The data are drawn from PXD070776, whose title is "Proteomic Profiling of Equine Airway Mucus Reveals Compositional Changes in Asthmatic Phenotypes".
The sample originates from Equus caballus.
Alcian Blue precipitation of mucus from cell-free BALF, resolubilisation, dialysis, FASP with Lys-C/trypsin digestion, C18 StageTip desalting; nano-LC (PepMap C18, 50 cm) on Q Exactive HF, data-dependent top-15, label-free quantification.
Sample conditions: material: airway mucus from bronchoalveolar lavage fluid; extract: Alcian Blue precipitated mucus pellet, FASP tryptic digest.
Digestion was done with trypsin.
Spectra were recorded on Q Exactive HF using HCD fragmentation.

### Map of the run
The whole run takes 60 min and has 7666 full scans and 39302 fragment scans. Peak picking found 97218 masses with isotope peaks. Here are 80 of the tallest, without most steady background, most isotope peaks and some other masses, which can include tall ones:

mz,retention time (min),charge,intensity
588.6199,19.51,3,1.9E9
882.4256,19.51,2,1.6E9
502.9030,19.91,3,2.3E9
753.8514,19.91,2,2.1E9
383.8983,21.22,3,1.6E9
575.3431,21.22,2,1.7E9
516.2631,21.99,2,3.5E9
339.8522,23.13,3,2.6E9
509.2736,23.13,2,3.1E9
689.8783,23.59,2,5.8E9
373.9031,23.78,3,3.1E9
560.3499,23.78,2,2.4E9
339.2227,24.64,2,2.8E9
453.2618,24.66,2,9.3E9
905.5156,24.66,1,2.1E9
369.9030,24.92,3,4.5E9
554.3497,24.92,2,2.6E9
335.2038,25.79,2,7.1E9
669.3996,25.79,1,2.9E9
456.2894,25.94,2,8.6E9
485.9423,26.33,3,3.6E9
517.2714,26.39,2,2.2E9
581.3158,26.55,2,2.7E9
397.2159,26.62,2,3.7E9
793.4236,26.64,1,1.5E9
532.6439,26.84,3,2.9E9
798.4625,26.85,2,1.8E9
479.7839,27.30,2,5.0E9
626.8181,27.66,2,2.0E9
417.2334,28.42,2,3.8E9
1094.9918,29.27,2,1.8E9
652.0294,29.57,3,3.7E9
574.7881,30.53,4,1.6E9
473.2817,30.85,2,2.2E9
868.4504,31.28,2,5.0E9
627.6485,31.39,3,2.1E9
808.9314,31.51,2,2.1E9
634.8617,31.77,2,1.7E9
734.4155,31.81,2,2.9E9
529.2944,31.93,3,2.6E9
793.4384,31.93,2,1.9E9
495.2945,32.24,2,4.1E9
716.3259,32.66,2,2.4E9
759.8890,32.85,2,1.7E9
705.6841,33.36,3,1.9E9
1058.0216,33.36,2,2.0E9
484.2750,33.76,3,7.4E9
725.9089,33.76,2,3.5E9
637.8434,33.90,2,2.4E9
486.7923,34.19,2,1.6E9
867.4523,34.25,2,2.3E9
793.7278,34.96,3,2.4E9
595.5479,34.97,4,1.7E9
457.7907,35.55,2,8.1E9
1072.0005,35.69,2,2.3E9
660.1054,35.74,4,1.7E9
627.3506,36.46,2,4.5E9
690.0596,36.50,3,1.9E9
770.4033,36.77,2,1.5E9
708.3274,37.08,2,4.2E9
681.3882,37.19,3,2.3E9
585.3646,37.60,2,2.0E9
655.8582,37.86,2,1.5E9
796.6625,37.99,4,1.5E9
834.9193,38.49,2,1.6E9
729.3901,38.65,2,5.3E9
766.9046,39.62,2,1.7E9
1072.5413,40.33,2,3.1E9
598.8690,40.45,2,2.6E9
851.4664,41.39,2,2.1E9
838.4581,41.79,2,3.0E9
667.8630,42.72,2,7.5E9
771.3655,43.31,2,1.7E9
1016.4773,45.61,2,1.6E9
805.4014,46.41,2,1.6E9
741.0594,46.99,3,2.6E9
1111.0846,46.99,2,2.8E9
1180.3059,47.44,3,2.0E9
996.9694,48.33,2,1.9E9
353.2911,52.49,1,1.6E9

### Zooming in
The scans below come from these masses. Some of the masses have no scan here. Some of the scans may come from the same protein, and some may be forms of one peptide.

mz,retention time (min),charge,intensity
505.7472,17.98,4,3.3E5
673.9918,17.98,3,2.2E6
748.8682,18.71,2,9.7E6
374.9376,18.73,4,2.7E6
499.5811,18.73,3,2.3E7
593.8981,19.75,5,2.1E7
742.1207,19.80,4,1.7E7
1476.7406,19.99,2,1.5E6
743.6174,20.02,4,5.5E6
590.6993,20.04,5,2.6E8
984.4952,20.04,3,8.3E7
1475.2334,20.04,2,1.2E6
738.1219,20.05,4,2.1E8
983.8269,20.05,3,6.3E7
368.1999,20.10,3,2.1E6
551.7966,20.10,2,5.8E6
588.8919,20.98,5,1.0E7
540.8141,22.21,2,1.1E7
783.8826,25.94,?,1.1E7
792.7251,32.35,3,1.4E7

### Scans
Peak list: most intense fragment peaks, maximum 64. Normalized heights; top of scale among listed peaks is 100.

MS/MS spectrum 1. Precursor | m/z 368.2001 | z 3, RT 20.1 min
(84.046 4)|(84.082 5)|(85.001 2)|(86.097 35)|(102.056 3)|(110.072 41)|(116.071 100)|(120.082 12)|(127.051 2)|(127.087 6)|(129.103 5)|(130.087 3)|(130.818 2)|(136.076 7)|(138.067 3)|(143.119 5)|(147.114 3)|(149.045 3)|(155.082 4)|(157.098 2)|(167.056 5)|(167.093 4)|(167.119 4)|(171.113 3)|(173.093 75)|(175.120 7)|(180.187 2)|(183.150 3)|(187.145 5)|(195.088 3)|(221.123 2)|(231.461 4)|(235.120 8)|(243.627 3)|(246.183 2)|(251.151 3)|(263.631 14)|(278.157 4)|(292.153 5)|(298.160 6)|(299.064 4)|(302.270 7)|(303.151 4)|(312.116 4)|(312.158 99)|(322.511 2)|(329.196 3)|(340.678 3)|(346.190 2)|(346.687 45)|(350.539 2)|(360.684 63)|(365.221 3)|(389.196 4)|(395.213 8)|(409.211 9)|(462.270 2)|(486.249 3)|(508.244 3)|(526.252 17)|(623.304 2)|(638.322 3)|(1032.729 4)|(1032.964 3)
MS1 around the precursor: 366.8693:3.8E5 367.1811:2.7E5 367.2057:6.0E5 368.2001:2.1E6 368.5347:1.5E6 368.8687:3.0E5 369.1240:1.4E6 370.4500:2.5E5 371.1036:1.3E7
Putative peptide: HPPHGPPPLGP (confidence 0.99)
Protein: Histidine-rich glycoprotein (hrg, A0A915VF08)
Labelled peaks:
(84.046 4) none|(84.082 5) none|(85.001 2) none|(86.097 35) imm(L/I)|(102.056 3) none|(110.072 41) imm(H)|(116.071 100) y1|(120.082 12) none|(127.051 2) none|(127.087 6) none|(129.103 5) none|(130.087 3) none|(130.818 2) none|(136.076 7) none|(138.067 3) none|(143.119 5) internal LG-28|(147.114 3) none|(149.045 3) none|(155.082 4) y2-18|(157.098 2) none|(167.056 5) none|(167.093 4) internal HG-28|(167.119 4) none|(171.113 3) internal LG|(173.093 75) y2|(175.120 7) none|(180.187 2) none|(183.150 3) none|(187.145 5) none|(195.088 3) internal HG|(221.123 2) none|(231.461 4) none|(235.120 8) b2|(243.627 3) none|(246.183 2) none|(251.151 3) none|(263.631 14) b5(2+)|(278.157 4) none|(292.153 5) none|(298.160 6) none|(299.064 4) none|(302.270 7) none|(303.151 4) b6-18(2+)|(312.116 4) none|(312.158 99) b6(2+)|(322.511 2) y10(3+)|(329.196 3) none|(340.678 3) none|(346.190 2) none|(346.687 45) none|(350.539 2) none|(360.684 63) b7(2+)|(365.221 3) y4-18|(389.196 4) internal PPHG|(395.213 8) none|(409.211 9) b8(2+)|(462.270 2) internal PPPLG|(486.249 3) internal PPHGP|(508.244 3) b5-18|(526.252 17) b5|(623.304 2) b6|(638.322 3) none|(1032.729 4) none|(1032.964 3) none

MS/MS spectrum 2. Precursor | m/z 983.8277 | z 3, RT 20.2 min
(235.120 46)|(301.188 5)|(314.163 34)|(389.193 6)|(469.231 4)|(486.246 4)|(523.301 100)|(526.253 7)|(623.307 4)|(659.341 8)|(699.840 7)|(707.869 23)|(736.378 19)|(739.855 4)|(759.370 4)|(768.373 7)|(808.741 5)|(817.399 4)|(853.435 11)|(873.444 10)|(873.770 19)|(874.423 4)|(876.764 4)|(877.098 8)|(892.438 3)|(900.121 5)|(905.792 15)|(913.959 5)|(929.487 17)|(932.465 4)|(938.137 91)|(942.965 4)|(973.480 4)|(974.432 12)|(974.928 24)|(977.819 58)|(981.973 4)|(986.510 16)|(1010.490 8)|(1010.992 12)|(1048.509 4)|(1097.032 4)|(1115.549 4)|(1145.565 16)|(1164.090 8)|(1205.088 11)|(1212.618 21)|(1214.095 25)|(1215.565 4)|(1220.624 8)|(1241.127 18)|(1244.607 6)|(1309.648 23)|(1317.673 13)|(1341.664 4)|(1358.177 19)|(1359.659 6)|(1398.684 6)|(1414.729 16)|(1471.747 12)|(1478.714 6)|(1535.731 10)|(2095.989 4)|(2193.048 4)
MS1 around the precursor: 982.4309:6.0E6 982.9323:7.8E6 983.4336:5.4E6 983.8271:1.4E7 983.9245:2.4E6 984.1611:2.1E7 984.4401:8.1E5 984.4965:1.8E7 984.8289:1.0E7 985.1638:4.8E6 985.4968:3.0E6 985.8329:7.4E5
Compared with scan 1, this peptide measures about 1846.88 Da heavier. Shared peaks include scan 1's b2, b5 and b6. Shifted by that mass, divided by the ion's charge: scan 1's y10(3+) to 938.14 (y28(3+) here).
Putative peptide: HPPHGPPPLGPC[+57.0215]PHGPPPHGPPPDGPPPR (confidence 0.99)
Protein: Histidine-rich glycoprotein (hrg, A0A915VF08)
Labelled peaks:
(235.120 46) b2|(301.188 5) none|(314.163 34) b3-18|(389.193 6) internal PPHG|(469.231 4) b4|(486.246 4) internal PPHGP|(523.301 100) y5|(526.253 7) b5|(623.307 4) b6|(659.341 8) y13(2+)|(699.840 7) none|(707.869 23) y14(2+)|(736.378 19) y15(2+)|(739.855 4) b14(2+)|(759.370 4) b15-18(2+)|(768.373 7) b15(2+)|(808.741 5) none|(817.399 4) none|(853.435 11) y17(2+)|(873.444 10) none|(873.770 19) none|(874.423 4) none|(876.764 4) none|(877.098 8) none|(892.438 3) none|(900.121 5) none|(905.792 15) y27(3+)|(913.959 5) b18(2+)|(929.487 17) y9|(932.465 4) none|(938.137 91) y28(3+)|(942.965 4) none|(973.480 4) b19-18(2+)|(974.432 12) none|(974.928 24) none|(977.819 58) precursor-18(3+)|(981.973 4) y19(2+)|(986.510 16) y10|(1010.490 8) y20(2+)|(1010.992 12) b20(2+)|(1048.509 4) none|(1097.032 4) none|(1115.549 4) y22(2+)|(1145.565 16) none|(1164.090 8) y23(2+)|(1205.088 11) b24-18(2+)|(1212.618 21) y24(2+)|(1214.095 25) b24(2+)|(1215.565 4) none|(1220.624 8) y12|(1241.127 18) y25(2+)|(1244.607 6) b12|(1309.648 23) y26(2+)|(1317.673 13) y13|(1341.664 4) b13|(1358.177 19) y27(2+)|(1359.659 6) none|(1398.684 6) none|(1414.729 16) y14|(1471.747 12) y15|(1478.714 6) b14|(1535.731 10) b15|(2095.989 4) none|(2193.048 4) none

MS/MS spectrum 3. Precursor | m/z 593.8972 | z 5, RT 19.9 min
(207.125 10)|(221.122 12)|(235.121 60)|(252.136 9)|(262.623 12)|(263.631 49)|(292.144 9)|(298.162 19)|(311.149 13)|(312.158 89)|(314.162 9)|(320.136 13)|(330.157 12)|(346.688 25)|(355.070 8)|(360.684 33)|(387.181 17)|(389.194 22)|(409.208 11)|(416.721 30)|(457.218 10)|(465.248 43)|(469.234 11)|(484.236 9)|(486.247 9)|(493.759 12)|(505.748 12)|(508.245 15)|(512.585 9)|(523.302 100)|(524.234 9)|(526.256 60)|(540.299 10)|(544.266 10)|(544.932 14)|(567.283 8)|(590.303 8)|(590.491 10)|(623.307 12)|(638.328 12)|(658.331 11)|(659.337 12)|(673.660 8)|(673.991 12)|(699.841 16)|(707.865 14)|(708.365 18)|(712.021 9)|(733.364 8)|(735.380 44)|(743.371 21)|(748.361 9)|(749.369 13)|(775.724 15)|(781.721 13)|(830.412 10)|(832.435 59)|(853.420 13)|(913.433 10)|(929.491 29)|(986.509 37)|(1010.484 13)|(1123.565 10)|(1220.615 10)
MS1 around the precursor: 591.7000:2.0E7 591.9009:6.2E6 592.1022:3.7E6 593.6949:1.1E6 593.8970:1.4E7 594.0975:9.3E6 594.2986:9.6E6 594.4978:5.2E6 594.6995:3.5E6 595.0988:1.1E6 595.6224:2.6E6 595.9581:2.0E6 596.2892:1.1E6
Putative peptide: HPPHGPPP[+15.9949]LGPC[+57.0215]PHGPPPHGPPPDGPPPR (confidence 0.40); or HPPHGPPPLGP[+15.9949]C[+57.0215]PHGPPPHGPPPDGPPPR (confidence 0.15); or HPPHGPP[+15.9949]PLGPC[+57.0215]PHGPPPHGPPPDGPPPR (confidence 0.10); or HPPHGPPPLGPC[+57.0215]P[+15.9949]HGPPPHGPPPDGPPPR (confidence 0.05)
Too few site-determining ions to place the modification firmly.
Protein: Histidine-rich glycoprotein (hrg, A0A915VF08), if the peptide is right
Labelled peaks for the leading candidate:
(207.125 10) a2|(221.122 12) none|(235.121 60) b2|(252.136 9) internal GPP|(262.623 12) none|(263.631 49) b5(2+)|(292.144 9) internal PHG|(298.162 19) none|(311.149 13) y6-17(2+)|(312.158 89) b6(2+)|(314.162 9) b3-18|(320.136 13) none|(330.157 12) none|(346.688 25) none|(355.070 8) none|(360.684 33) b7(2+)|(387.181 17) none|(389.194 22) internal PPHG|(409.208 11) none|(416.721 30) y8(2+)|(457.218 10) none|(465.248 43) y9(2+)|(469.234 11) b4|(484.236 9) none|(486.247 9) internal PPHGP|(493.759 12) y10(2+)|(505.748 12) none|(508.245 15) b5-18|(512.585 9) none|(523.302 100) y5|(524.234 9) none|(526.256 60) b5|(540.299 10) none|(544.266 10) none|(544.932 14) none|(567.283 8) none|(590.303 8) precursor-18(5+)|(590.491 10) precursor-17(5+)|(623.307 12) b6|(638.328 12) y6|(658.331 11) none|(659.337 12) y13(2+)|(673.660 8) none|(673.991 12) y20(3+)|(699.841 16) none|(707.865 14) y14(2+)|(708.365 18) y14(2+) isotope|(712.021 9) b21(3+)|(733.364 8) none|(735.380 44) y7|(743.371 21) none|(748.361 9) none|(749.369 13) y22(3+)|(775.724 15) none|(781.721 13) y23(3+)|(830.412 10) none|(832.435 59) y8|(853.420 13) none|(913.433 10) none|(929.491 29) y9|(986.509 37) y10|(1010.484 13) y20(2+)|(1123.565 10) y11|(1220.615 10) y12

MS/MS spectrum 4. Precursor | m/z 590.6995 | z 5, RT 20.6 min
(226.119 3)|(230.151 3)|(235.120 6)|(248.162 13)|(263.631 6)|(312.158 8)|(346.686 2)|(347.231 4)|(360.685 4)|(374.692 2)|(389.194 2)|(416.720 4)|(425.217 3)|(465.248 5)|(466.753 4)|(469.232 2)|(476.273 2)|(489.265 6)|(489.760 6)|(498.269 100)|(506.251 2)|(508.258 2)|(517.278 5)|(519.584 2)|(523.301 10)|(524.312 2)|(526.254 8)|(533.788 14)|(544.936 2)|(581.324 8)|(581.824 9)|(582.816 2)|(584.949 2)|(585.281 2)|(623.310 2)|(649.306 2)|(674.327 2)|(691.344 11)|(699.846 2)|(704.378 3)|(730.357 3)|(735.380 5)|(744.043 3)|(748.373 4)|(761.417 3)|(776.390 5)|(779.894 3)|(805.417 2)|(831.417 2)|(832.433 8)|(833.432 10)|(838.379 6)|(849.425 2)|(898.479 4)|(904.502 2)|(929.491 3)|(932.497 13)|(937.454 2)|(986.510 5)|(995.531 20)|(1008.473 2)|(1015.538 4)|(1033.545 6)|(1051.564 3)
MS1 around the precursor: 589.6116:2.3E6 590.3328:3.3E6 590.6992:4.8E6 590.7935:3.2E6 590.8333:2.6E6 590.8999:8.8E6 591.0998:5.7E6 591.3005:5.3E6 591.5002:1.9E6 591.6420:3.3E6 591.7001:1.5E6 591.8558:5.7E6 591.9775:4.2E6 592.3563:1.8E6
The same neutral mass as scan 2, in a different charge state and at about the same time. Shared peaks include scan 2's b2, b4, b5, b6, y5, y9 and y10.
Putative peptide: HPPHGPPPLGPC[+57.0215]PHGPPPHGPPPDGPPPR (confidence 0.90)
Protein: Histidine-rich glycoprotein (hrg, A0A915VF08)
Labelled peaks:
(226.119 3) none|(230.151 3) none|(235.120 6) b2|(248.162 13) none|(263.631 6) b5(2+)|(312.158 8) b6(2+)|(346.686 2) none|(347.231 4) none|(360.685 4) b7(2+)|(374.692 2) none|(389.194 2) internal PPHG|(416.720 4) y8(2+)|(425.217 3) none|(465.248 5) y9(2+)|(466.753 4) none|(469.232 2) b4|(476.273 2) none|(489.265 6) none|(489.760 6) none|(498.269 100) none|(506.251 2) none|(508.258 2) none|(517.278 5) none|(519.584 2) none|(523.301 10) y5|(524.312 2) none|(526.254 8) b5|(533.788 14) b11-18(2+)|(544.936 2) b16(3+)|(581.324 8) none|(581.824 9) none|(582.816 2) none|(584.949 2) none|(585.281 2) none|(623.310 2) b6|(649.306 2) none|(674.327 2) b20(3+)|(691.344 11) none|(699.846 2) none|(704.378 3) none|(730.357 3) none|(735.380 5) y7|(744.043 3) y22(3+)|(748.373 4) none|(761.417 3) none|(776.390 5) y23(3+)|(779.894 3) none|(805.417 2) none|(831.417 2) none|(832.433 8) y8|(833.432 10) none|(838.379 6) none|(849.425 2) none|(898.479 4) none|(904.502 2) none|(929.491 3) y9|(932.497 13) none|(937.454 2) none|(986.510 5) y10|(995.531 20) none|(1008.473 2) none|(1015.538 4) none|(1033.545 6) none|(1051.564 3) none

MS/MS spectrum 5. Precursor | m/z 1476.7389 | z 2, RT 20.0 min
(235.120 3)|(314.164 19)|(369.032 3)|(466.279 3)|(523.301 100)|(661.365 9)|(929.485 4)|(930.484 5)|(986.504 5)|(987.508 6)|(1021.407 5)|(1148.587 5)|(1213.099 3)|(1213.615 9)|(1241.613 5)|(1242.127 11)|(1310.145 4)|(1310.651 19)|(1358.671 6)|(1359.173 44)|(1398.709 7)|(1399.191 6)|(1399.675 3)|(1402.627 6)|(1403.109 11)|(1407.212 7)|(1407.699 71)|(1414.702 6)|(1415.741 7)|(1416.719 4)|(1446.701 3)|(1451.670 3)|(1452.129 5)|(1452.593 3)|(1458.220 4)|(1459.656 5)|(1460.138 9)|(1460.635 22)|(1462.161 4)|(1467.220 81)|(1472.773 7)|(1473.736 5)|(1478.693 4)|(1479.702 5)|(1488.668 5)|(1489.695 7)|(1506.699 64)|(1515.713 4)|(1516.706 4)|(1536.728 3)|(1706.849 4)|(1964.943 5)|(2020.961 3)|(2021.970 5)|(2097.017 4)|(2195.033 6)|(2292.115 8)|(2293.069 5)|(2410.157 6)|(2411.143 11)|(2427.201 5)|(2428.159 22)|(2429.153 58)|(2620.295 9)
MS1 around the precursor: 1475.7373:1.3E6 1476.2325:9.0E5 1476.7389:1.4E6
Putative peptide: HPPHGPPPLGPC[+57.0215]PHGPPPHGPPPDGPPPR with an M+3 precursor (confidence 0.90)
Protein: Histidine-rich glycoprotein (hrg, A0A915VF08)
Labelled peaks:
(235.120 3) b2|(314.164 19) b3-18|(369.032 3) none|(466.279 3) y4|(523.301 100) y5|(661.365 9) none|(929.485 4) y9|(930.484 5) b9|(986.504 5) y10|(987.508 6) b10|(1021.407 5) none|(1148.587 5) none|(1213.099 3) none|(1213.615 9) none|(1241.613 5) none|(1242.127 11) none|(1310.145 4) none|(1310.651 19) none|(1358.671 6) none|(1359.173 44) none|(1398.709 7) none|(1399.191 6) none|(1399.675 3) none|(1402.627 6) none|(1403.109 11) none|(1407.212 7) none|(1407.699 71) none|(1414.702 6) y14|(1415.741 7) none|(1416.719 4) none|(1446.701 3) none|(1451.670 3) none|(1452.129 5) none|(1452.593 3) none|(1458.220 4) none|(1459.656 5) none|(1460.138 9) none|(1460.635 22) none|(1462.161 4) none|(1467.220 81) none|(1472.773 7) none|(1473.736 5) none|(1478.693 4) b14|(1479.702 5) b14 isotope|(1488.668 5) none|(1489.695 7) none|(1506.699 64) none|(1515.713 4) none|(1516.706 4) none|(1536.728 3) none|(1706.849 4) none|(1964.943 5) none|(2020.961 3) b20|(2021.970 5) b20 isotope|(2097.017 4) none|(2195.033 6) none|(2292.115 8) none|(2293.069 5) none|(2410.157 6) none|(2411.143 11) none|(2427.201 5) b24|(2428.159 22) none|(2429.153 58) none|(2620.295 9) none

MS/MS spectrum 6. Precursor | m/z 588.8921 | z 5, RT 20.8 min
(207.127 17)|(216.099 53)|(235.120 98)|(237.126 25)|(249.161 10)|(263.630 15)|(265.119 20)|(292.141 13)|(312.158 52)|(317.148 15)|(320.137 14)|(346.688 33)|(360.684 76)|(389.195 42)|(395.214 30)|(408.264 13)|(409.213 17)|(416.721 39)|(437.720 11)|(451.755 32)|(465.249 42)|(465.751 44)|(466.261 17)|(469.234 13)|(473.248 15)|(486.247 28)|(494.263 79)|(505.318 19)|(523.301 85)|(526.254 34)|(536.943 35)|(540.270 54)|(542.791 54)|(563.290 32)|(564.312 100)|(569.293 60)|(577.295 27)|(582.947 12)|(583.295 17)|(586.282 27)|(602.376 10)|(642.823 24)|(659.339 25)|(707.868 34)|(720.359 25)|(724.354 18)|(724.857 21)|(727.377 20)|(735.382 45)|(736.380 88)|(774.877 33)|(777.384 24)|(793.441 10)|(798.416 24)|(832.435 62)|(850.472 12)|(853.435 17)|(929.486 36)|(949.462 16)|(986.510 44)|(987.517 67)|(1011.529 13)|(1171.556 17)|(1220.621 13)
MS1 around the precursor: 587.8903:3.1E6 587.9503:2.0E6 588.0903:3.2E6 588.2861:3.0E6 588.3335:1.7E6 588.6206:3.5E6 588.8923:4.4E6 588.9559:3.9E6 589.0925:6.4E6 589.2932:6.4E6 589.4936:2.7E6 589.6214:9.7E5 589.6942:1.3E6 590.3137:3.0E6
Compared with scan 4, this peptide measures about 9.04 Da lighter. The peaks in common include that scan's b7(2+), y5, y7, y8, y8(2+), y9, y9(2+) and y10.
Putative peptide: HPPHGPPPLGPC[+47.9847]PHGPPPHGPPPDGPPPR (confidence 0.90)
Protein: Histidine-rich glycoprotein (hrg, A0A915VF08)
Labelled peaks:
(207.127 17) a2|(216.099 53) none|(235.120 98) b2|(237.126 25) none|(249.161 10) none|(263.630 15) b5(2+)|(265.119 20) none|(292.141 13) internal PHG|(312.158 52) b6(2+)|(317.148 15) none|(320.137 14) none|(346.688 33) none|(360.684 76) b7(2+)|(389.195 42) internal PPHG|(395.214 30) none|(408.264 13) none|(409.213 17) b8(2+)|(416.721 39) y8(2+)|(437.720 11) none|(451.755 32) none|(465.249 42) y9(2+)|(465.751 44) b9(2+)|(466.261 17) none|(469.234 13) b4|(473.248 15) none|(486.247 28) internal PPHGP|(494.263 79) b10(2+)|(505.318 19) none|(523.301 85) y5|(526.254 34) b5|(536.943 35) y16(3+)|(540.270 54) none|(542.791 54) b11(2+)|(563.290 32) none|(564.312 100) none|(569.293 60) y17(3+)|(577.295 27) none|(582.947 12) none|(583.295 17) none|(586.282 27) none|(602.376 10) none|(642.823 24) none|(659.339 25) y13(2+)|(707.868 34) y14(2+)|(720.359 25) b7|(724.354 18) none|(724.857 21) none|(727.377 20) y15-18(2+)|(735.382 45) y7|(736.380 88) y15(2+)|(774.877 33) none|(777.384 24) none|(793.441 10) none|(798.416 24) none|(832.435 62) y8|(850.472 12) none|(853.435 17) y17(2+)|(929.486 36) y9|(949.462 16) none|(986.510 44) y10|(987.517 67) b10|(1011.529 13) none|(1171.556 17) none|(1220.621 13) y12

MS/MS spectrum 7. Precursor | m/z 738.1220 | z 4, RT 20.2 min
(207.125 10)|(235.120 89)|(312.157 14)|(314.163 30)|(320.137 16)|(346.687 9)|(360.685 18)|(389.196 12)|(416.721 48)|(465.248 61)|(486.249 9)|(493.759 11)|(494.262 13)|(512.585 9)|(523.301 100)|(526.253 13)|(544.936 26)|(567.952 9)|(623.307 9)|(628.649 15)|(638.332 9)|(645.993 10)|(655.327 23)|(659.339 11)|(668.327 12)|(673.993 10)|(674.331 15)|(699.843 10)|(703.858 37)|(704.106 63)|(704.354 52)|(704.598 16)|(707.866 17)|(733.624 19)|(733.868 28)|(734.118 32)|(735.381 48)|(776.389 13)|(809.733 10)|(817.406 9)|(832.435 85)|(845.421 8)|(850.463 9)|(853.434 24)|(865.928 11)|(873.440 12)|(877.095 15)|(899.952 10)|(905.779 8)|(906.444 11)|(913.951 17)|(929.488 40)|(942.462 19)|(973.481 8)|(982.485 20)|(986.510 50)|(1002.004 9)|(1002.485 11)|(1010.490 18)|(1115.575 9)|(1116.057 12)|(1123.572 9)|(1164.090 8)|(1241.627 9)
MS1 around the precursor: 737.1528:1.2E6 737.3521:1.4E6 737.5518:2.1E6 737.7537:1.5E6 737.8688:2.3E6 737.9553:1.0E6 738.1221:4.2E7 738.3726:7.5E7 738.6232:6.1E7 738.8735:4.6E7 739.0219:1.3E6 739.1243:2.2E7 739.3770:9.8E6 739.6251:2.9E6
The same neutral mass as scan 4, at another charge and at about the same time. The peaks in common include that scan's y5, y7, y8, y8(2+), y9, y9(2+), y10 and y23(3+).
Putative peptide: HPPHGPPPLGPC[+57.0215]PHGPPPHGPPPDGPPPR (confidence 0.98)
Protein: Histidine-rich glycoprotein (hrg, A0A915VF08)
Labelled peaks:
(207.125 10) a2|(235.120 89) b2|(312.157 14) b6(2+)|(314.163 30) b3-18|(320.137 16) none|(346.687 9) none|(360.685 18) b7(2+)|(389.196 12) internal PPHG|(416.721 48) y8(2+)|(465.248 61) y9(2+)|(486.249 9) internal PPHGP|(493.759 11) y10(2+)|(494.262 13) b10(2+)|(512.585 9) b15(3+)|(523.301 100) y5|(526.253 13) b5|(544.936 26) b16(3+)|(567.952 9) none|(623.307 9) b6|(628.649 15) none|(638.332 9) y6|(645.993 10) none|(655.327 23) b19(3+)|(659.339 11) y13(2+)|(668.327 12) none|(673.993 10) y20(3+)|(674.331 15) b20(3+)|(699.843 10) none|(703.858 37) y28(4+)|(704.106 63) y28(4+) isotope|(704.354 52) y28(4+) 2nd isotope|(704.598 16) none|(707.866 17) y14(2+)|(733.624 19) precursor-18(4+)|(733.868 28) precursor-17(4+)|(734.118 32) precursor-17(4+) isotope|(735.381 48) y7|(776.389 13) y23(3+)|(809.733 10) b24(3+)|(817.406 9) b8|(832.435 85) y8|(845.421 8) none|(850.463 9) none|(853.434 24) y17(2+)|(865.928 11) none|(873.440 12) y26(3+)|(877.095 15) none|(899.952 10) none|(905.779 8) y27(3+)|(906.444 11) none|(913.951 17) b18(2+)|(929.488 40) y9|(942.462 19) none|(973.481 8) b19-18(2+)|(982.485 20) b19(2+)|(986.510 50) y10|(1002.004 9) none|(1002.485 11) none|(1010.490 18) y20(2+)|(1115.575 9) none|(1116.057 12) none|(1123.572 9) y11|(1164.090 8) y23(2+)|(1241.627 9) none

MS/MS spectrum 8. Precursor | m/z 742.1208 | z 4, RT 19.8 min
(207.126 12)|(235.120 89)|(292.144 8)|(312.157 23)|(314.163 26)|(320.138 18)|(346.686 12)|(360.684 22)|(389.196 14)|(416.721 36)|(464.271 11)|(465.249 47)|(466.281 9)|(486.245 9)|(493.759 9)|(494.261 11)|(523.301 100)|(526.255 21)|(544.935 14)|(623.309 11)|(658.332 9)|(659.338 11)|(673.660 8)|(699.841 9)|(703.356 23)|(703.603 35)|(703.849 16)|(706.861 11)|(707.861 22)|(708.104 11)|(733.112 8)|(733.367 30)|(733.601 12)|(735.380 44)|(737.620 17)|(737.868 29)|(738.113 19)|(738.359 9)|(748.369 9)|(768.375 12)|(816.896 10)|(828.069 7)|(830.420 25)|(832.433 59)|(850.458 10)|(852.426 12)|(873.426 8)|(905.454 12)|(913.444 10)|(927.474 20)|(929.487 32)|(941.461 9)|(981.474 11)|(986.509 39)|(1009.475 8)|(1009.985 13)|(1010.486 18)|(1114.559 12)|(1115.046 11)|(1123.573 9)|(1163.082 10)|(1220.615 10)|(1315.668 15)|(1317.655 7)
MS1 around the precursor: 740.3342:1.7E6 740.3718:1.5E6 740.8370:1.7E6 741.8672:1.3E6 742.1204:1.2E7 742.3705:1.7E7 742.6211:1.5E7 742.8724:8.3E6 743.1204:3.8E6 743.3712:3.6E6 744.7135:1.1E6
Putative peptide: HPPHGPPPLGPC[+57.0215]PHGP[+15.9949]PPHGPPPDGPPPR (confidence 0.25); or HPPHGPPPLGPC[+57.0215]P[+15.9949]HGPPPHGPPPDGPPPR (confidence 0.15); or HPPHGPPP[+15.9949]LGPC[+57.0215]PHGPPPHGPPPDGPPPR (confidence 0.15); or HPPHGPPPLGPC[+57.0215]PHGPP[+15.9949]PHGPPPDGPPPR (confidence 0.10)
Too few site-determining ions to place the modification firmly.
Protein: Histidine-rich glycoprotein (hrg, A0A915VF08), if the peptide is right
Labelled peaks for the leading candidate:
(207.126 12) a2|(235.120 89) b2|(292.144 8) internal PHG|(312.157 23) b6(2+)|(314.163 26) b3-18|(320.138 18) none|(346.686 12) none|(360.684 22) b7(2+)|(389.196 14) internal PPHG|(416.721 36) y8(2+)|(464.271 11) none|(465.249 47) y9(2+)|(466.281 9) y4|(486.245 9) internal PPHGP|(493.759 9) y10(2+)|(494.261 11) b10(2+)|(523.301 100) y5|(526.255 21) b5|(544.935 14) none|(623.309 11) b6|(658.332 9) none|(659.338 11) y13(2+)|(673.660 8) none|(699.841 9) none|(703.356 23) none|(703.603 35) none|(703.849 16) none|(706.861 11) y14-18(2+)|(707.861 22) none|(708.104 11) none|(733.112 8) none|(733.367 30) none|(733.601 12) none|(735.380 44) y7|(737.620 17) precursor-18(4+)|(737.868 29) precursor-17(4+)|(738.113 19) precursor-17(4+) isotope|(738.359 9) precursor-17(4+) 2nd isotope|(748.369 9) none|(768.375 12) b15(2+)|(816.896 10) none|(828.069 7) none|(830.420 25) none|(832.433 59) y8|(850.458 10) none|(852.426 12) y17-18(2+)|(873.426 8) b17(2+)|(905.454 12) none|(913.444 10) none|(927.474 20) none|(929.487 32) y9|(941.461 9) none|(981.474 11) b19-18(2+)|(986.509 39) y10|(1009.475 8) y20-18(2+)|(1009.985 13) b20-18(2+)|(1010.486 18) b20-18(2+) isotope|(1114.559 12) y22-18(2+)|(1115.046 11) y22-17(2+)|(1123.573 9) y11|(1163.082 10) y23-18(2+)|(1220.615 10) y12|(1315.668 15) none|(1317.655 7) none

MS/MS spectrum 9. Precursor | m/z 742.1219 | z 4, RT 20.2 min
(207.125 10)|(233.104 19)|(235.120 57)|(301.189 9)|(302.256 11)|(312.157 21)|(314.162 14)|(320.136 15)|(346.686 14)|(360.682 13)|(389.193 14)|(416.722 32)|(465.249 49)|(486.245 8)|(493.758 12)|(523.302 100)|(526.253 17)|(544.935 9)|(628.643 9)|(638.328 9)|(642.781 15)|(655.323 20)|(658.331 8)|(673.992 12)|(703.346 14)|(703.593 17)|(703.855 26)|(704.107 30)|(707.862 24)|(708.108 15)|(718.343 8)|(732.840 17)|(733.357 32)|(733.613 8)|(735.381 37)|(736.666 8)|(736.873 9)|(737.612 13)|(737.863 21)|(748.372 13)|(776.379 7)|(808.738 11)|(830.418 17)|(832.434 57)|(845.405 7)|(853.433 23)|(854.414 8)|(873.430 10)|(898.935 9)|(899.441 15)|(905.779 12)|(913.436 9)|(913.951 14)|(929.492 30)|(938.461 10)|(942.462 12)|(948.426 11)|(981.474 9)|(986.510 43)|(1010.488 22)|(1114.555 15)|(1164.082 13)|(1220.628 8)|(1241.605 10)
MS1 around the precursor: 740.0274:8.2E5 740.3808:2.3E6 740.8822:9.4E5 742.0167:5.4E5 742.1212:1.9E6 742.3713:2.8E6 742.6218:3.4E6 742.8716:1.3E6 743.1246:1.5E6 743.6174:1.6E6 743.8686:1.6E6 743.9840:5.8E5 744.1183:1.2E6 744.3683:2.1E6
Putative peptide: HPPHGPP[+15.9949]PLGPC[+57.0215]PHGPPPHGPPPDGPPPR (confidence 0.25); or HPPHGPPP[+15.9949]LGPC[+57.0215]PHGPPPHGPPPDGPPPR (confidence 0.25); or HPPHGP[+15.9949]PPLGPC[+57.0215]PHGPPPHGPPPDGPPPR (confidence 0.20)
Too few site-determining ions to place the modification firmly.
Protein: Histidine-rich glycoprotein (hrg, A0A915VF08), if the peptide is right
Labelled peaks for the leading candidate:
(207.125 10) a2|(233.104 19) none|(235.120 57) b2|(301.189 9) none|(302.256 11) none|(312.157 21) b6(2+)|(314.162 14) b3-18|(320.136 15) none|(346.686 14) none|(360.682 13) none|(389.193 14) internal PPHG|(416.722 32) y8(2+)|(465.249 49) y9(2+)|(486.245 8) internal PPHGP|(493.758 12) y10(2+)|(523.302 100) y5|(526.253 17) b5|(544.935 9) none|(628.643 9) none|(638.328 9) y6|(642.781 15) none|(655.323 20) none|(658.331 8) none|(673.992 12) y20(3+)|(703.346 14) none|(703.593 17) none|(703.855 26) none|(704.107 30) none|(707.862 24) y14(2+)|(708.108 15) none|(718.343 8) b7-18|(732.840 17) none|(733.357 32) none|(733.613 8) none|(735.381 37) y7|(736.666 8) none|(736.873 9) none|(737.612 13) precursor-18(4+)|(737.863 21) precursor-17(4+)|(748.372 13) none|(776.379 7) b15(2+)|(808.738 11) none|(830.418 17) none|(832.434 57) y8|(845.405 7) none|(853.433 23) y17(2+)|(854.414 8) none|(873.430 10) b17(2+)|(898.935 9) none|(899.441 15) none|(905.779 12) none|(913.436 9) none|(913.951 14) none|(929.492 30) y9|(938.461 10) none|(942.462 12) none|(948.426 11) none|(981.474 9) b19-18(2+)|(986.510 43) y10|(1010.488 22) y20(2+)|(1114.555 15) none|(1164.082 13) none|(1220.628 8) y12|(1241.605 10) b25-18(2+)

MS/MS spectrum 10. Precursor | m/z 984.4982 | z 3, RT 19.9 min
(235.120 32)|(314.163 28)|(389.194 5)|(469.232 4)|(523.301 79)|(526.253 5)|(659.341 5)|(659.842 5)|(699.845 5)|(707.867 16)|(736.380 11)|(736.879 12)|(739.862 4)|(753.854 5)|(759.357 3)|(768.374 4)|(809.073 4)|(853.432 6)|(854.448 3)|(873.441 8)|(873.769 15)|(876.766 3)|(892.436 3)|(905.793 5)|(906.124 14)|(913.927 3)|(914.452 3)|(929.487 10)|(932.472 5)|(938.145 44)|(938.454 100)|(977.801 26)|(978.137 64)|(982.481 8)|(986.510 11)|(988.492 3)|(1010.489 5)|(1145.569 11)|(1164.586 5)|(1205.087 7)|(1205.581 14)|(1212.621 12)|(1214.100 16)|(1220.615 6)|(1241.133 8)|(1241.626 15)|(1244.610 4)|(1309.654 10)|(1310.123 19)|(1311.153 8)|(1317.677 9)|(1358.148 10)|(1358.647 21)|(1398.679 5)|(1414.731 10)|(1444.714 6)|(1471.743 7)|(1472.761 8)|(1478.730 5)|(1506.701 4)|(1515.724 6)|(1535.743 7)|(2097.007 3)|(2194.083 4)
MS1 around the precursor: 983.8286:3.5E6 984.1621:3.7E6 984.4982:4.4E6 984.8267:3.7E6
Putative peptide: HPPHGPPPLGPC[+57.0215]PHGPPPHGPPPDGPPPR with an M+2 precursor (confidence 0.90)
Protein: Histidine-rich glycoprotein (hrg, A0A915VF08)
Labelled peaks:
(235.120 32) b2|(314.163 28) b3-18|(389.194 5) internal PPHG|(469.232 4) b4|(523.301 79) y5|(526.253 5) b5|(659.341 5) y13(2+)|(659.842 5) y13(2+) isotope|(699.845 5) none|(707.867 16) y14(2+)|(736.380 11) y15(2+)|(736.879 12) y15(2+) isotope|(739.862 4) b14(2+)|(753.854 5) none|(759.357 3) none|(768.374 4) b15(2+)|(809.073 4) none|(853.432 6) y17(2+)|(854.448 3) none|(873.441 8) y26(3+)|(873.769 15) y26(3+) isotope|(876.766 3) none|(892.436 3) none|(905.793 5) y27(3+)|(906.124 14) y27(3+) isotope|(913.927 3) none|(914.452 3) none|(929.487 10) y9|(932.472 5) none|(938.145 44) y28(3+)|(938.454 100) none|(977.801 26) none|(978.137 64) none|(982.481 8) b19(2+)|(986.510 11) y10|(988.492 3) none|(1010.489 5) y20(2+)|(1145.569 11) none|(1164.586 5) none|(1205.087 7) b24-18(2+)|(1205.581 14) b24-18(2+) isotope|(1212.621 12) y24(2+)|(1214.100 16) b24(2+)|(1220.615 6) y12|(1241.133 8) y25(2+)|(1241.626 15) y25(2+) isotope|(1244.610 4) b12|(1309.654 10) y26(2+)|(1310.123 19) none|(1311.153 8) none|(1317.677 9) y13|(1358.148 10) none|(1358.647 21) none|(1398.679 5) none|(1414.731 10) y14|(1444.714 6) none|(1471.743 7) y15|(1472.761 8) none|(1478.730 5) b14|(1506.701 4) none|(1515.724 6) none|(1535.743 7) b15|(2097.007 3) none|(2194.083 4) none

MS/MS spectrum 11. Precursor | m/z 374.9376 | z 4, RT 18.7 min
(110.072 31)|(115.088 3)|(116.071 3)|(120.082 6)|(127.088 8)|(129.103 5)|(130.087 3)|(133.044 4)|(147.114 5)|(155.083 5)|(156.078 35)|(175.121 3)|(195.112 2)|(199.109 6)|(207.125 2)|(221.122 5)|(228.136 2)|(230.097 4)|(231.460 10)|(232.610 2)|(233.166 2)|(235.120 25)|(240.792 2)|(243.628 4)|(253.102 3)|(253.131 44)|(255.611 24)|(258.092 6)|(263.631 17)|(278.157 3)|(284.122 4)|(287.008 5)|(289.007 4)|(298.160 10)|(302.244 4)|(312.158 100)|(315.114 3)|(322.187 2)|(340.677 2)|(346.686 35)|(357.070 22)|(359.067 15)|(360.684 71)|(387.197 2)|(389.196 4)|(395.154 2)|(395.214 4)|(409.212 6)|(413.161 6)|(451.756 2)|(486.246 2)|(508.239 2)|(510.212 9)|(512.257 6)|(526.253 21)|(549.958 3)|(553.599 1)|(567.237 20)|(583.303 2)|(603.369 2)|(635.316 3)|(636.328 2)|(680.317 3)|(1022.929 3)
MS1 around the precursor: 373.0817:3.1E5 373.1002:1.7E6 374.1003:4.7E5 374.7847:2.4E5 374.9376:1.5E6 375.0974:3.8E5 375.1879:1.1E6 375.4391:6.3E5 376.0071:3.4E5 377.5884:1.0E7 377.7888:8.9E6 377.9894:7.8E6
Compared with scan 1, the neutral mass is about 394.14 Da heavier. Recurring here: scan 1's b2, b5, b5(2+), b6(2+), b7(2+) and b8(2+). Shifted by that mass: scan 1's y1 to 510.21 (y4 here), y2 to 567.24 (y5 here).
Putative peptide: HPPHGPPPLGPC[+57.0215]PH (confidence 0.99)
Protein: Histidine-rich glycoprotein (hrg, A0A915VF08)
Labelled peaks:
(110.072 31) imm(H)|(115.088 3) none|(116.071 3) none|(120.082 6) none|(127.088 8) internal GP-28|(129.103 5) none|(130.087 3) none|(133.044 4) imm(C(cam))|(147.114 5) none|(155.083 5) internal GP|(156.078 35) y1|(175.121 3) none|(195.112 2) internal PP|(199.109 6) none|(207.125 2) a2|(221.122 5) none|(228.136 2) none|(230.097 4) internal PC[+57.0215]-28|(231.460 10) none|(232.610 2) none|(233.166 2) none|(235.120 25) b2|(240.792 2) b7(3+)|(243.628 4) none|(253.102 3) none|(253.131 44) y2|(255.611 24) y4(2+)|(258.092 6) internal PC[+57.0215]|(263.631 17) b5(2+)|(278.157 3) none|(284.122 4) y5(2+)|(287.008 5) none|(289.007 4) none|(298.160 10) none|(302.244 4) none|(312.158 100) b6(2+)|(315.114 3) internal GPC[+57.0215]|(322.187 2) none|(340.677 2) none|(346.686 35) none|(357.070 22) none|(359.067 15) none|(360.684 71) b7(2+)|(387.197 2) none|(389.196 4) y7(2+)|(395.154 2) y3-18|(395.214 4) none|(409.212 6) b8(2+)|(413.161 6) y3|(451.756 2) none|(486.246 2) y9(2+)|(508.239 2) b5-18|(510.212 9) y4|(512.257 6) none|(526.253 21) b5|(549.958 3) none|(553.599 1) none|(567.237 20) y5|(583.303 2) internal PPHGPP|(603.369 2) none|(635.316 3) none|(636.328 2) none|(680.317 3) y6|(1022.929 3) none

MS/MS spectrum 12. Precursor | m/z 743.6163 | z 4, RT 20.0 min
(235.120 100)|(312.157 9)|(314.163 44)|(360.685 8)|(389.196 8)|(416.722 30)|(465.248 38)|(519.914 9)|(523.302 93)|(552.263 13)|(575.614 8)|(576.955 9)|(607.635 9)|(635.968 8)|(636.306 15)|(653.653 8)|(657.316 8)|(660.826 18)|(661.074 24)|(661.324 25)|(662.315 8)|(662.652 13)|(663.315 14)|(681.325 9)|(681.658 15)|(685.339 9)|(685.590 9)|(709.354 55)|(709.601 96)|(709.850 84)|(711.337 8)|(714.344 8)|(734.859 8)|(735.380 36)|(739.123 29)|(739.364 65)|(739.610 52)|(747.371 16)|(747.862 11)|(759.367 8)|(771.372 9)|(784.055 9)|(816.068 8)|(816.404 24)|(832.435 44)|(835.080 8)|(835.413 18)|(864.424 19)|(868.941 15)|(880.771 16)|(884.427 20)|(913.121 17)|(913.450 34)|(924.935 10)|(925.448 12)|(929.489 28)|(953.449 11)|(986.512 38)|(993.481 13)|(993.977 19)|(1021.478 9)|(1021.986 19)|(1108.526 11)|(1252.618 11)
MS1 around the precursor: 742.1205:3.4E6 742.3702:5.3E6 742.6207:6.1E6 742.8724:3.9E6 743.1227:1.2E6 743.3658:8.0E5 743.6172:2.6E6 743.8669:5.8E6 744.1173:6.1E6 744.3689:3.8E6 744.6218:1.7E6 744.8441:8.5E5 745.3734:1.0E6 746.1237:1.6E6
Putative peptide: unknown

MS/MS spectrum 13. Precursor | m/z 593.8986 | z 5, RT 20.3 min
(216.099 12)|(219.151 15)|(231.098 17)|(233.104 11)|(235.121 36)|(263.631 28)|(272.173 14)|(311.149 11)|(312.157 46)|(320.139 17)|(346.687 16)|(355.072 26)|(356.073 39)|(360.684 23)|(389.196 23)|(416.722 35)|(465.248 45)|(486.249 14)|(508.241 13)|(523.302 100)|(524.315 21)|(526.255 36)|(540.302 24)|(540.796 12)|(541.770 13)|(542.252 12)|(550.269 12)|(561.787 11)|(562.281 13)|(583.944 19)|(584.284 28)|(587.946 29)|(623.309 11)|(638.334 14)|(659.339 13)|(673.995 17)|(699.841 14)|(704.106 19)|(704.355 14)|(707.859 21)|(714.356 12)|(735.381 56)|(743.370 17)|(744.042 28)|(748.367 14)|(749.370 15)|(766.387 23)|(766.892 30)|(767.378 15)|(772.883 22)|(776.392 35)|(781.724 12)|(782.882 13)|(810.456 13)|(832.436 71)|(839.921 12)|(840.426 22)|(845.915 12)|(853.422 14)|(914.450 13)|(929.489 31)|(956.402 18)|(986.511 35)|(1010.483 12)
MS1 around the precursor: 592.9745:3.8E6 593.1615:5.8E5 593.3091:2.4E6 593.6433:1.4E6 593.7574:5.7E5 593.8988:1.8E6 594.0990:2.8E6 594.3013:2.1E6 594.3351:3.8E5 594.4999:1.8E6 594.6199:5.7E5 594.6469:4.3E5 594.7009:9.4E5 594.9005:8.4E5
Putative peptide: HPPHGPPP[+15.9949]LGPC[+57.0215]PHGPPPHGPPPDGPPPR (confidence 0.45); or HPPHGPP[+15.9949]PLGPC[+57.0215]PHGPPPHGPPPDGPPPR (confidence 0.15); or HPPHGPPPLGP[+15.9949]C[+57.0215]PHGPPPHGPPPDGPPPR (confidence 0.05)
Too few site-determining ions to place the modification firmly.
Protein: Histidine-rich glycoprotein (hrg, A0A915VF08), if the peptide is right
Labelled peaks for the leading candidate:
(216.099 12) none|(219.151 15) none|(231.098 17) none|(233.104 11) none|(235.121 36) b2|(263.631 28) b5(2+)|(272.173 14) y2|(311.149 11) none|(312.157 46) b6(2+)|(320.139 17) none|(346.687 16) none|(355.072 26) none|(356.073 39) none|(360.684 23) b7(2+)|(389.196 23) internal PPHG|(416.722 35) y8(2+)|(465.248 45) y9(2+)|(486.249 14) internal PPHGP|(508.241 13) b5-18|(523.302 100) y5|(524.315 21) none|(526.255 36) b5|(540.302 24) none|(540.796 12) none|(541.770 13) none|(542.252 12) none|(550.269 12) b16(3+)|(561.787 11) none|(562.281 13) none|(583.944 19) none|(584.284 28) none|(587.946 29) none|(623.309 11) b6|(638.334 14) y6|(659.339 13) y13(2+)|(673.995 17) y20(3+)|(699.841 14) none|(704.106 19) none|(704.355 14) none|(707.859 21) none|(714.356 12) none|(735.381 56) y7|(743.370 17) none|(744.042 28) none|(748.367 14) none|(749.370 15) y22(3+)|(766.387 23) none|(766.892 30) none|(767.378 15) none|(772.883 22) none|(776.392 35) none|(781.724 12) y23(3+)|(782.882 13) none|(810.456 13) none|(832.436 71) y8|(839.921 12) none|(840.426 22) none|(845.915 12) none|(853.422 14) none|(914.450 13) none|(929.489 31) y9|(956.402 18) none|(986.511 35) y10|(1010.483 12) y20(2+)

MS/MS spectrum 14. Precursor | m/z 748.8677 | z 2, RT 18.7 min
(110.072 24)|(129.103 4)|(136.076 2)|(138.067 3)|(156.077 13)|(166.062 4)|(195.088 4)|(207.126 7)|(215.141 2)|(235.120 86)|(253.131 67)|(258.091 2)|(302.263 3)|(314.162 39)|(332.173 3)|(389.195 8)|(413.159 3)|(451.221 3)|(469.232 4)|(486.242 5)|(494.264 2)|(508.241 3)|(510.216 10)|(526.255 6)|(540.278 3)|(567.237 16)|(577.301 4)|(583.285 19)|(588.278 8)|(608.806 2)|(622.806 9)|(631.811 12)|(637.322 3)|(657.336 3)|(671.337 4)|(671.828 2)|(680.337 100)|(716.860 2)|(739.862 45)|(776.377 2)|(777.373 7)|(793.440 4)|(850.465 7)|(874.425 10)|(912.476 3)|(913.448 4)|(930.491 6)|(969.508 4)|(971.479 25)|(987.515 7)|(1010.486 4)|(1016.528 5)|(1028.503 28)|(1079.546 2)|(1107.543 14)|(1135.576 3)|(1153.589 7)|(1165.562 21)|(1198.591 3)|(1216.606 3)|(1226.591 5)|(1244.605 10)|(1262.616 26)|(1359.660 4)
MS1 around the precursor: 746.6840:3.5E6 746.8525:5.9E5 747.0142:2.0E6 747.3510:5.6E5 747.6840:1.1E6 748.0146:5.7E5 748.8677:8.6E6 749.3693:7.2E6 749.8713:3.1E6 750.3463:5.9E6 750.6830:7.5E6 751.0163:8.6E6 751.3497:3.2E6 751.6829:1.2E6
Same neutral mass as scan 11, in a different charge state and at about the same time. Shared peaks include scan 11's b5, y1, y2, y3, y4, y5, y7(2+) and y9(2+).
Putative peptide: HPPHGPPPLGPC[+57.0215]PH (confidence 0.99)
Protein: Histidine-rich glycoprotein (hrg, A0A915VF08)
Labelled peaks:
(110.072 24) imm(H)|(129.103 4) none|(136.076 2) none|(138.067 3) y1-18|(156.077 13) y1|(166.062 4) none|(195.088 4) internal HG|(207.126 7) a2|(215.141 2) none|(235.120 86) b2|(253.131 67) y2|(258.091 2) internal PC[+57.0215]|(302.263 3) none|(314.162 39) b3-18|(332.173 3) b3|(389.195 8) y7(2+)|(413.159 3) y3|(451.221 3) b4-18|(469.232 4) b4|(486.242 5) y9(2+)|(494.264 2) b10(2+)|(508.241 3) b5-18|(510.216 10) y4|(526.255 6) b5|(540.278 3) none|(567.237 16) y5|(577.301 4) none|(583.285 19) y11(2+)|(588.278 8) none|(608.806 2) none|(622.806 9) b12(2+)|(631.811 12) y12(2+)|(637.322 3) none|(657.336 3) none|(671.337 4) b13(2+)|(671.828 2) none|(680.337 100) y13(2+)|(716.860 2) none|(739.862 45) precursor-18(2+)|(776.377 2) none|(777.373 7) y7|(793.440 4) none|(850.465 7) none|(874.425 10) y8|(912.476 3) none|(913.448 4) none|(930.491 6) b9|(969.508 4) b10-18|(971.479 25) y9|(987.515 7) b10|(1010.486 4) none|(1016.528 5) none|(1028.503 28) y10|(1079.546 2) none|(1107.543 14) none|(1135.576 3) none|(1153.589 7) none|(1165.562 21) y11|(1198.591 3) none|(1216.606 3) a12|(1226.591 5) b12-18|(1244.605 10) b12|(1262.616 26) y12|(1359.660 4) y13

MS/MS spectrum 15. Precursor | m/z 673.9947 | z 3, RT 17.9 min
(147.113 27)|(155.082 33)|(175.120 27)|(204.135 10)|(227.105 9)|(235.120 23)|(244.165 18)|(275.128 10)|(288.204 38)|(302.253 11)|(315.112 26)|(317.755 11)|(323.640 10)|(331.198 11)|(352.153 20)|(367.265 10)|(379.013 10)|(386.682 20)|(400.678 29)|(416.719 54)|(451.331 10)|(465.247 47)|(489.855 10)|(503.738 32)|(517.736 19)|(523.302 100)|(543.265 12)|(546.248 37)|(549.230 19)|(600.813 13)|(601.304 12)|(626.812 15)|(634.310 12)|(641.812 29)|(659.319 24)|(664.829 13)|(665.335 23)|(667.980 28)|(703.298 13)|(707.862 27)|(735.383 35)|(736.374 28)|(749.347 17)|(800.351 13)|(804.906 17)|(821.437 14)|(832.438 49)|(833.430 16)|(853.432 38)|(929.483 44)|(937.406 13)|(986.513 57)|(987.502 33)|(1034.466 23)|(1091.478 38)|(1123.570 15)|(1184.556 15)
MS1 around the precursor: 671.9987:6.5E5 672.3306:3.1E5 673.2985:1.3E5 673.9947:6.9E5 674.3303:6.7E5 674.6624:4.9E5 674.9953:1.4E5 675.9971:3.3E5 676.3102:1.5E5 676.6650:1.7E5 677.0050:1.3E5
Compared with scan 7, the neutral mass is about 929.50 Da lighter. Recurring here: scan 7's y8, y8(2+), y9, y9(2+), y10, y11, y14(2+) and y17(2+). Moved by the same mass, divided by the ion's charge: scan 7's b19(2+) to 517.74 (b10(2+) here).
Putative peptide: GPC[+57.0215]PHGPPPHGPPPDGPPPR (confidence 0.99)
Protein: Histidine-rich glycoprotein (hrg, A0A915VF08)
Labelled peaks:
(147.113 27) none|(155.082 33) b2|(175.120 27) y1|(204.135 10) none|(227.105 9) none|(235.120 23) internal PH|(244.165 18) none|(275.128 10) none|(288.204 38) none|(302.253 11) none|(315.112 26) b3|(317.755 11) none|(323.640 10) none|(331.198 11) none|(352.153 20) b7(2+)|(367.265 10) none|(379.013 10) none|(386.682 20) none|(400.678 29) b8(2+)|(416.719 54) y8(2+)|(451.331 10) none|(465.247 47) y9(2+)|(489.855 10) none|(503.738 32) none|(517.736 19) b10(2+)|(523.302 100) y5|(543.265 12) none|(546.248 37) b11(2+)|(549.230 19) b5|(600.813 13) none|(601.304 12) none|(626.812 15) none|(634.310 12) none|(641.812 29) none|(659.319 24) none|(664.829 13) none|(665.335 23) none|(667.980 28) precursor-18(3+)|(703.298 13) b7|(707.862 27) y14(2+)|(735.383 35) y7|(736.374 28) y15(2+)|(749.347 17) b15(2+)|(800.351 13) b8|(804.906 17) y16(2+)|(821.437 14) none|(832.438 49) y8|(833.430 16) none|(853.432 38) y17(2+)|(929.483 44) y9|(937.406 13) none|(986.513 57) y10|(987.502 33) none|(1034.466 23) b10|(1091.478 38) b11|(1123.570 15) y11|(1184.556 15) none

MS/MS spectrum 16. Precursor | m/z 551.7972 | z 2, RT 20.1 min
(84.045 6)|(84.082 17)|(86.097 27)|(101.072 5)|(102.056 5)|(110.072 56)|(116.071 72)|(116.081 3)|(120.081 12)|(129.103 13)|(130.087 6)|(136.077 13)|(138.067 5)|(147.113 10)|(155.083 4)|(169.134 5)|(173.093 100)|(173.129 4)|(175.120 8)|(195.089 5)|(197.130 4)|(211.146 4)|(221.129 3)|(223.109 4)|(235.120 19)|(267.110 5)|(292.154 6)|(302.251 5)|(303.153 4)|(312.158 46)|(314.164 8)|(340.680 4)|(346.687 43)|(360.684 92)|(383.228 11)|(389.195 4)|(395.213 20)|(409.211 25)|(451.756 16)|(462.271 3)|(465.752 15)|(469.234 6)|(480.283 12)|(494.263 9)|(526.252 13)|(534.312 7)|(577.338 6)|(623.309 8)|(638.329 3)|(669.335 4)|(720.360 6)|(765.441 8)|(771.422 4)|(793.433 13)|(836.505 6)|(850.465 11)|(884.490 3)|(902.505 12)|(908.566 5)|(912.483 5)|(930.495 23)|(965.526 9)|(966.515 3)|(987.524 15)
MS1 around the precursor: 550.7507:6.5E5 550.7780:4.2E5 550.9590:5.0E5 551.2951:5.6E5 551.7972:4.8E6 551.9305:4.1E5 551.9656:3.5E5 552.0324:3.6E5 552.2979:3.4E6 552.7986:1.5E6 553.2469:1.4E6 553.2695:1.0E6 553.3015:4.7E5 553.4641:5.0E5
The same neutral mass as scan 1, in a different charge state and at about the same time. Shared peaks include scan 1's b2, b5, b6, b6(2+), b7(2+), b8(2+), y1 and y2.
Putative peptide: HPPHGPPPLGP (confidence 0.99)
Protein: Histidine-rich glycoprotein (hrg, A0A915VF08)
Labelled peaks:
(84.045 6) none|(84.082 17) none|(86.097 27) imm(L/I)|(101.072 5) none|(102.056 5) none|(110.072 56) imm(H)|(116.071 72) y1|(116.081 3) none|(120.081 12) none|(129.103 13) none|(130.087 6) none|(136.077 13) none|(138.067 5) none|(147.113 10) none|(155.083 4) y2-18|(169.134 5) none|(173.093 100) y2|(173.129 4) none|(175.120 8) none|(195.089 5) internal HG|(197.130 4) none|(211.146 4) internal PL|(221.129 3) none|(223.109 4) none|(235.120 19) b2|(267.110 5) none|(292.154 6) none|(302.251 5) none|(303.153 4) b6-18(2+)|(312.158 46) b6(2+)|(314.164 8) b3-18|(340.680 4) none|(346.687 43) none|(360.684 92) b7(2+)|(383.228 11) y4|(389.195 4) internal PPHG|(395.213 20) none|(409.211 25) b8(2+)|(451.756 16) none|(462.271 3) internal PPPLG|(465.752 15) b9(2+)|(469.234 6) b4|(480.283 12) y5|(494.263 9) b10(2+)|(526.252 13) b5|(534.312 7) none|(577.338 6) y6|(623.309 8) b6|(638.329 3) none|(669.335 4) none|(720.360 6) b7|(765.441 8) none|(771.422 4) y8|(793.433 13) none|(836.505 6) none|(850.465 11) none|(884.490 3) none|(902.505 12) a9|(908.566 5) none|(912.483 5) b9-18|(930.495 23) b9|(965.526 9) y10|(966.515 3) none|(987.524 15) b10

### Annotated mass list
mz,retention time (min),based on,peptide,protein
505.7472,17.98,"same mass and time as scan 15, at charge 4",GPC[+57.0215]PHGPPPHGPPPDGPPPR,hrg
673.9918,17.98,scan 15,GPC[+57.0215]PHGPPPHGPPPDGPPPR,hrg
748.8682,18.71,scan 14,HPPHGPPPLGPC[+57.0215]PH,hrg
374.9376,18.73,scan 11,HPPHGPPPLGPC[+57.0215]PH,hrg
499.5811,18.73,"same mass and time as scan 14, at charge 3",HPPHGPPPLGPC[+57.0215]PH,hrg
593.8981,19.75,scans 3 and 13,HPPHGPPP[+15.9949]LGPC[+57.0215]PHGPPPHGPPPDGPPPR (only a guess),"hrg, if the peptide is right"
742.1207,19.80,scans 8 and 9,HPPHGPPPLGPC[+57.0215]PHGP[+15.9949]PPHGPPPDGPPPR (only a guess),"hrg, if the peptide is right"
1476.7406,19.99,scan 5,HPPHGPPPLGPC[+57.0215]PHGPPPHGPPPDGPPPR with an M+3 precursor,hrg
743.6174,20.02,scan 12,unassigned,-
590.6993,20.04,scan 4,HPPHGPPPLGPC[+57.0215]PHGPPPHGPPPDGPPPR,hrg
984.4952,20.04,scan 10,HPPHGPPPLGPC[+57.0215]PHGPPPHGPPPDGPPPR with an M+2 precursor,hrg
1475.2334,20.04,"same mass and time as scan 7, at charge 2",HPPHGPPPLGPC[+57.0215]PHGPPPHGPPPDGPPPR,hrg
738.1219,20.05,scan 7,HPPHGPPPLGPC[+57.0215]PHGPPPHGPPPDGPPPR,hrg
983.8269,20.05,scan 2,HPPHGPPPLGPC[+57.0215]PHGPPPHGPPPDGPPPR,hrg
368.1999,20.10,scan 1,HPPHGPPPLGP,hrg
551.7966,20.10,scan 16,HPPHGPPPLGP,hrg
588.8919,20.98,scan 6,HPPHGPPPLGPC[+47.9847]PHGPPPHGPPPDGPPPR,hrg
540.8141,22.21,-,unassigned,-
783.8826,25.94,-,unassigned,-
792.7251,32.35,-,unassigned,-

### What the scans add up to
- Scans 1, 2, 4, 5, 6, 7, 10, 11, 14, 15 and 16: 4 peptides of Histidine-rich glycoprotein (hrg, A0A915VF08). These scans cover residues 295-323 of its 509 residues. Scans 3, 8, 9 and 13 may belong here too.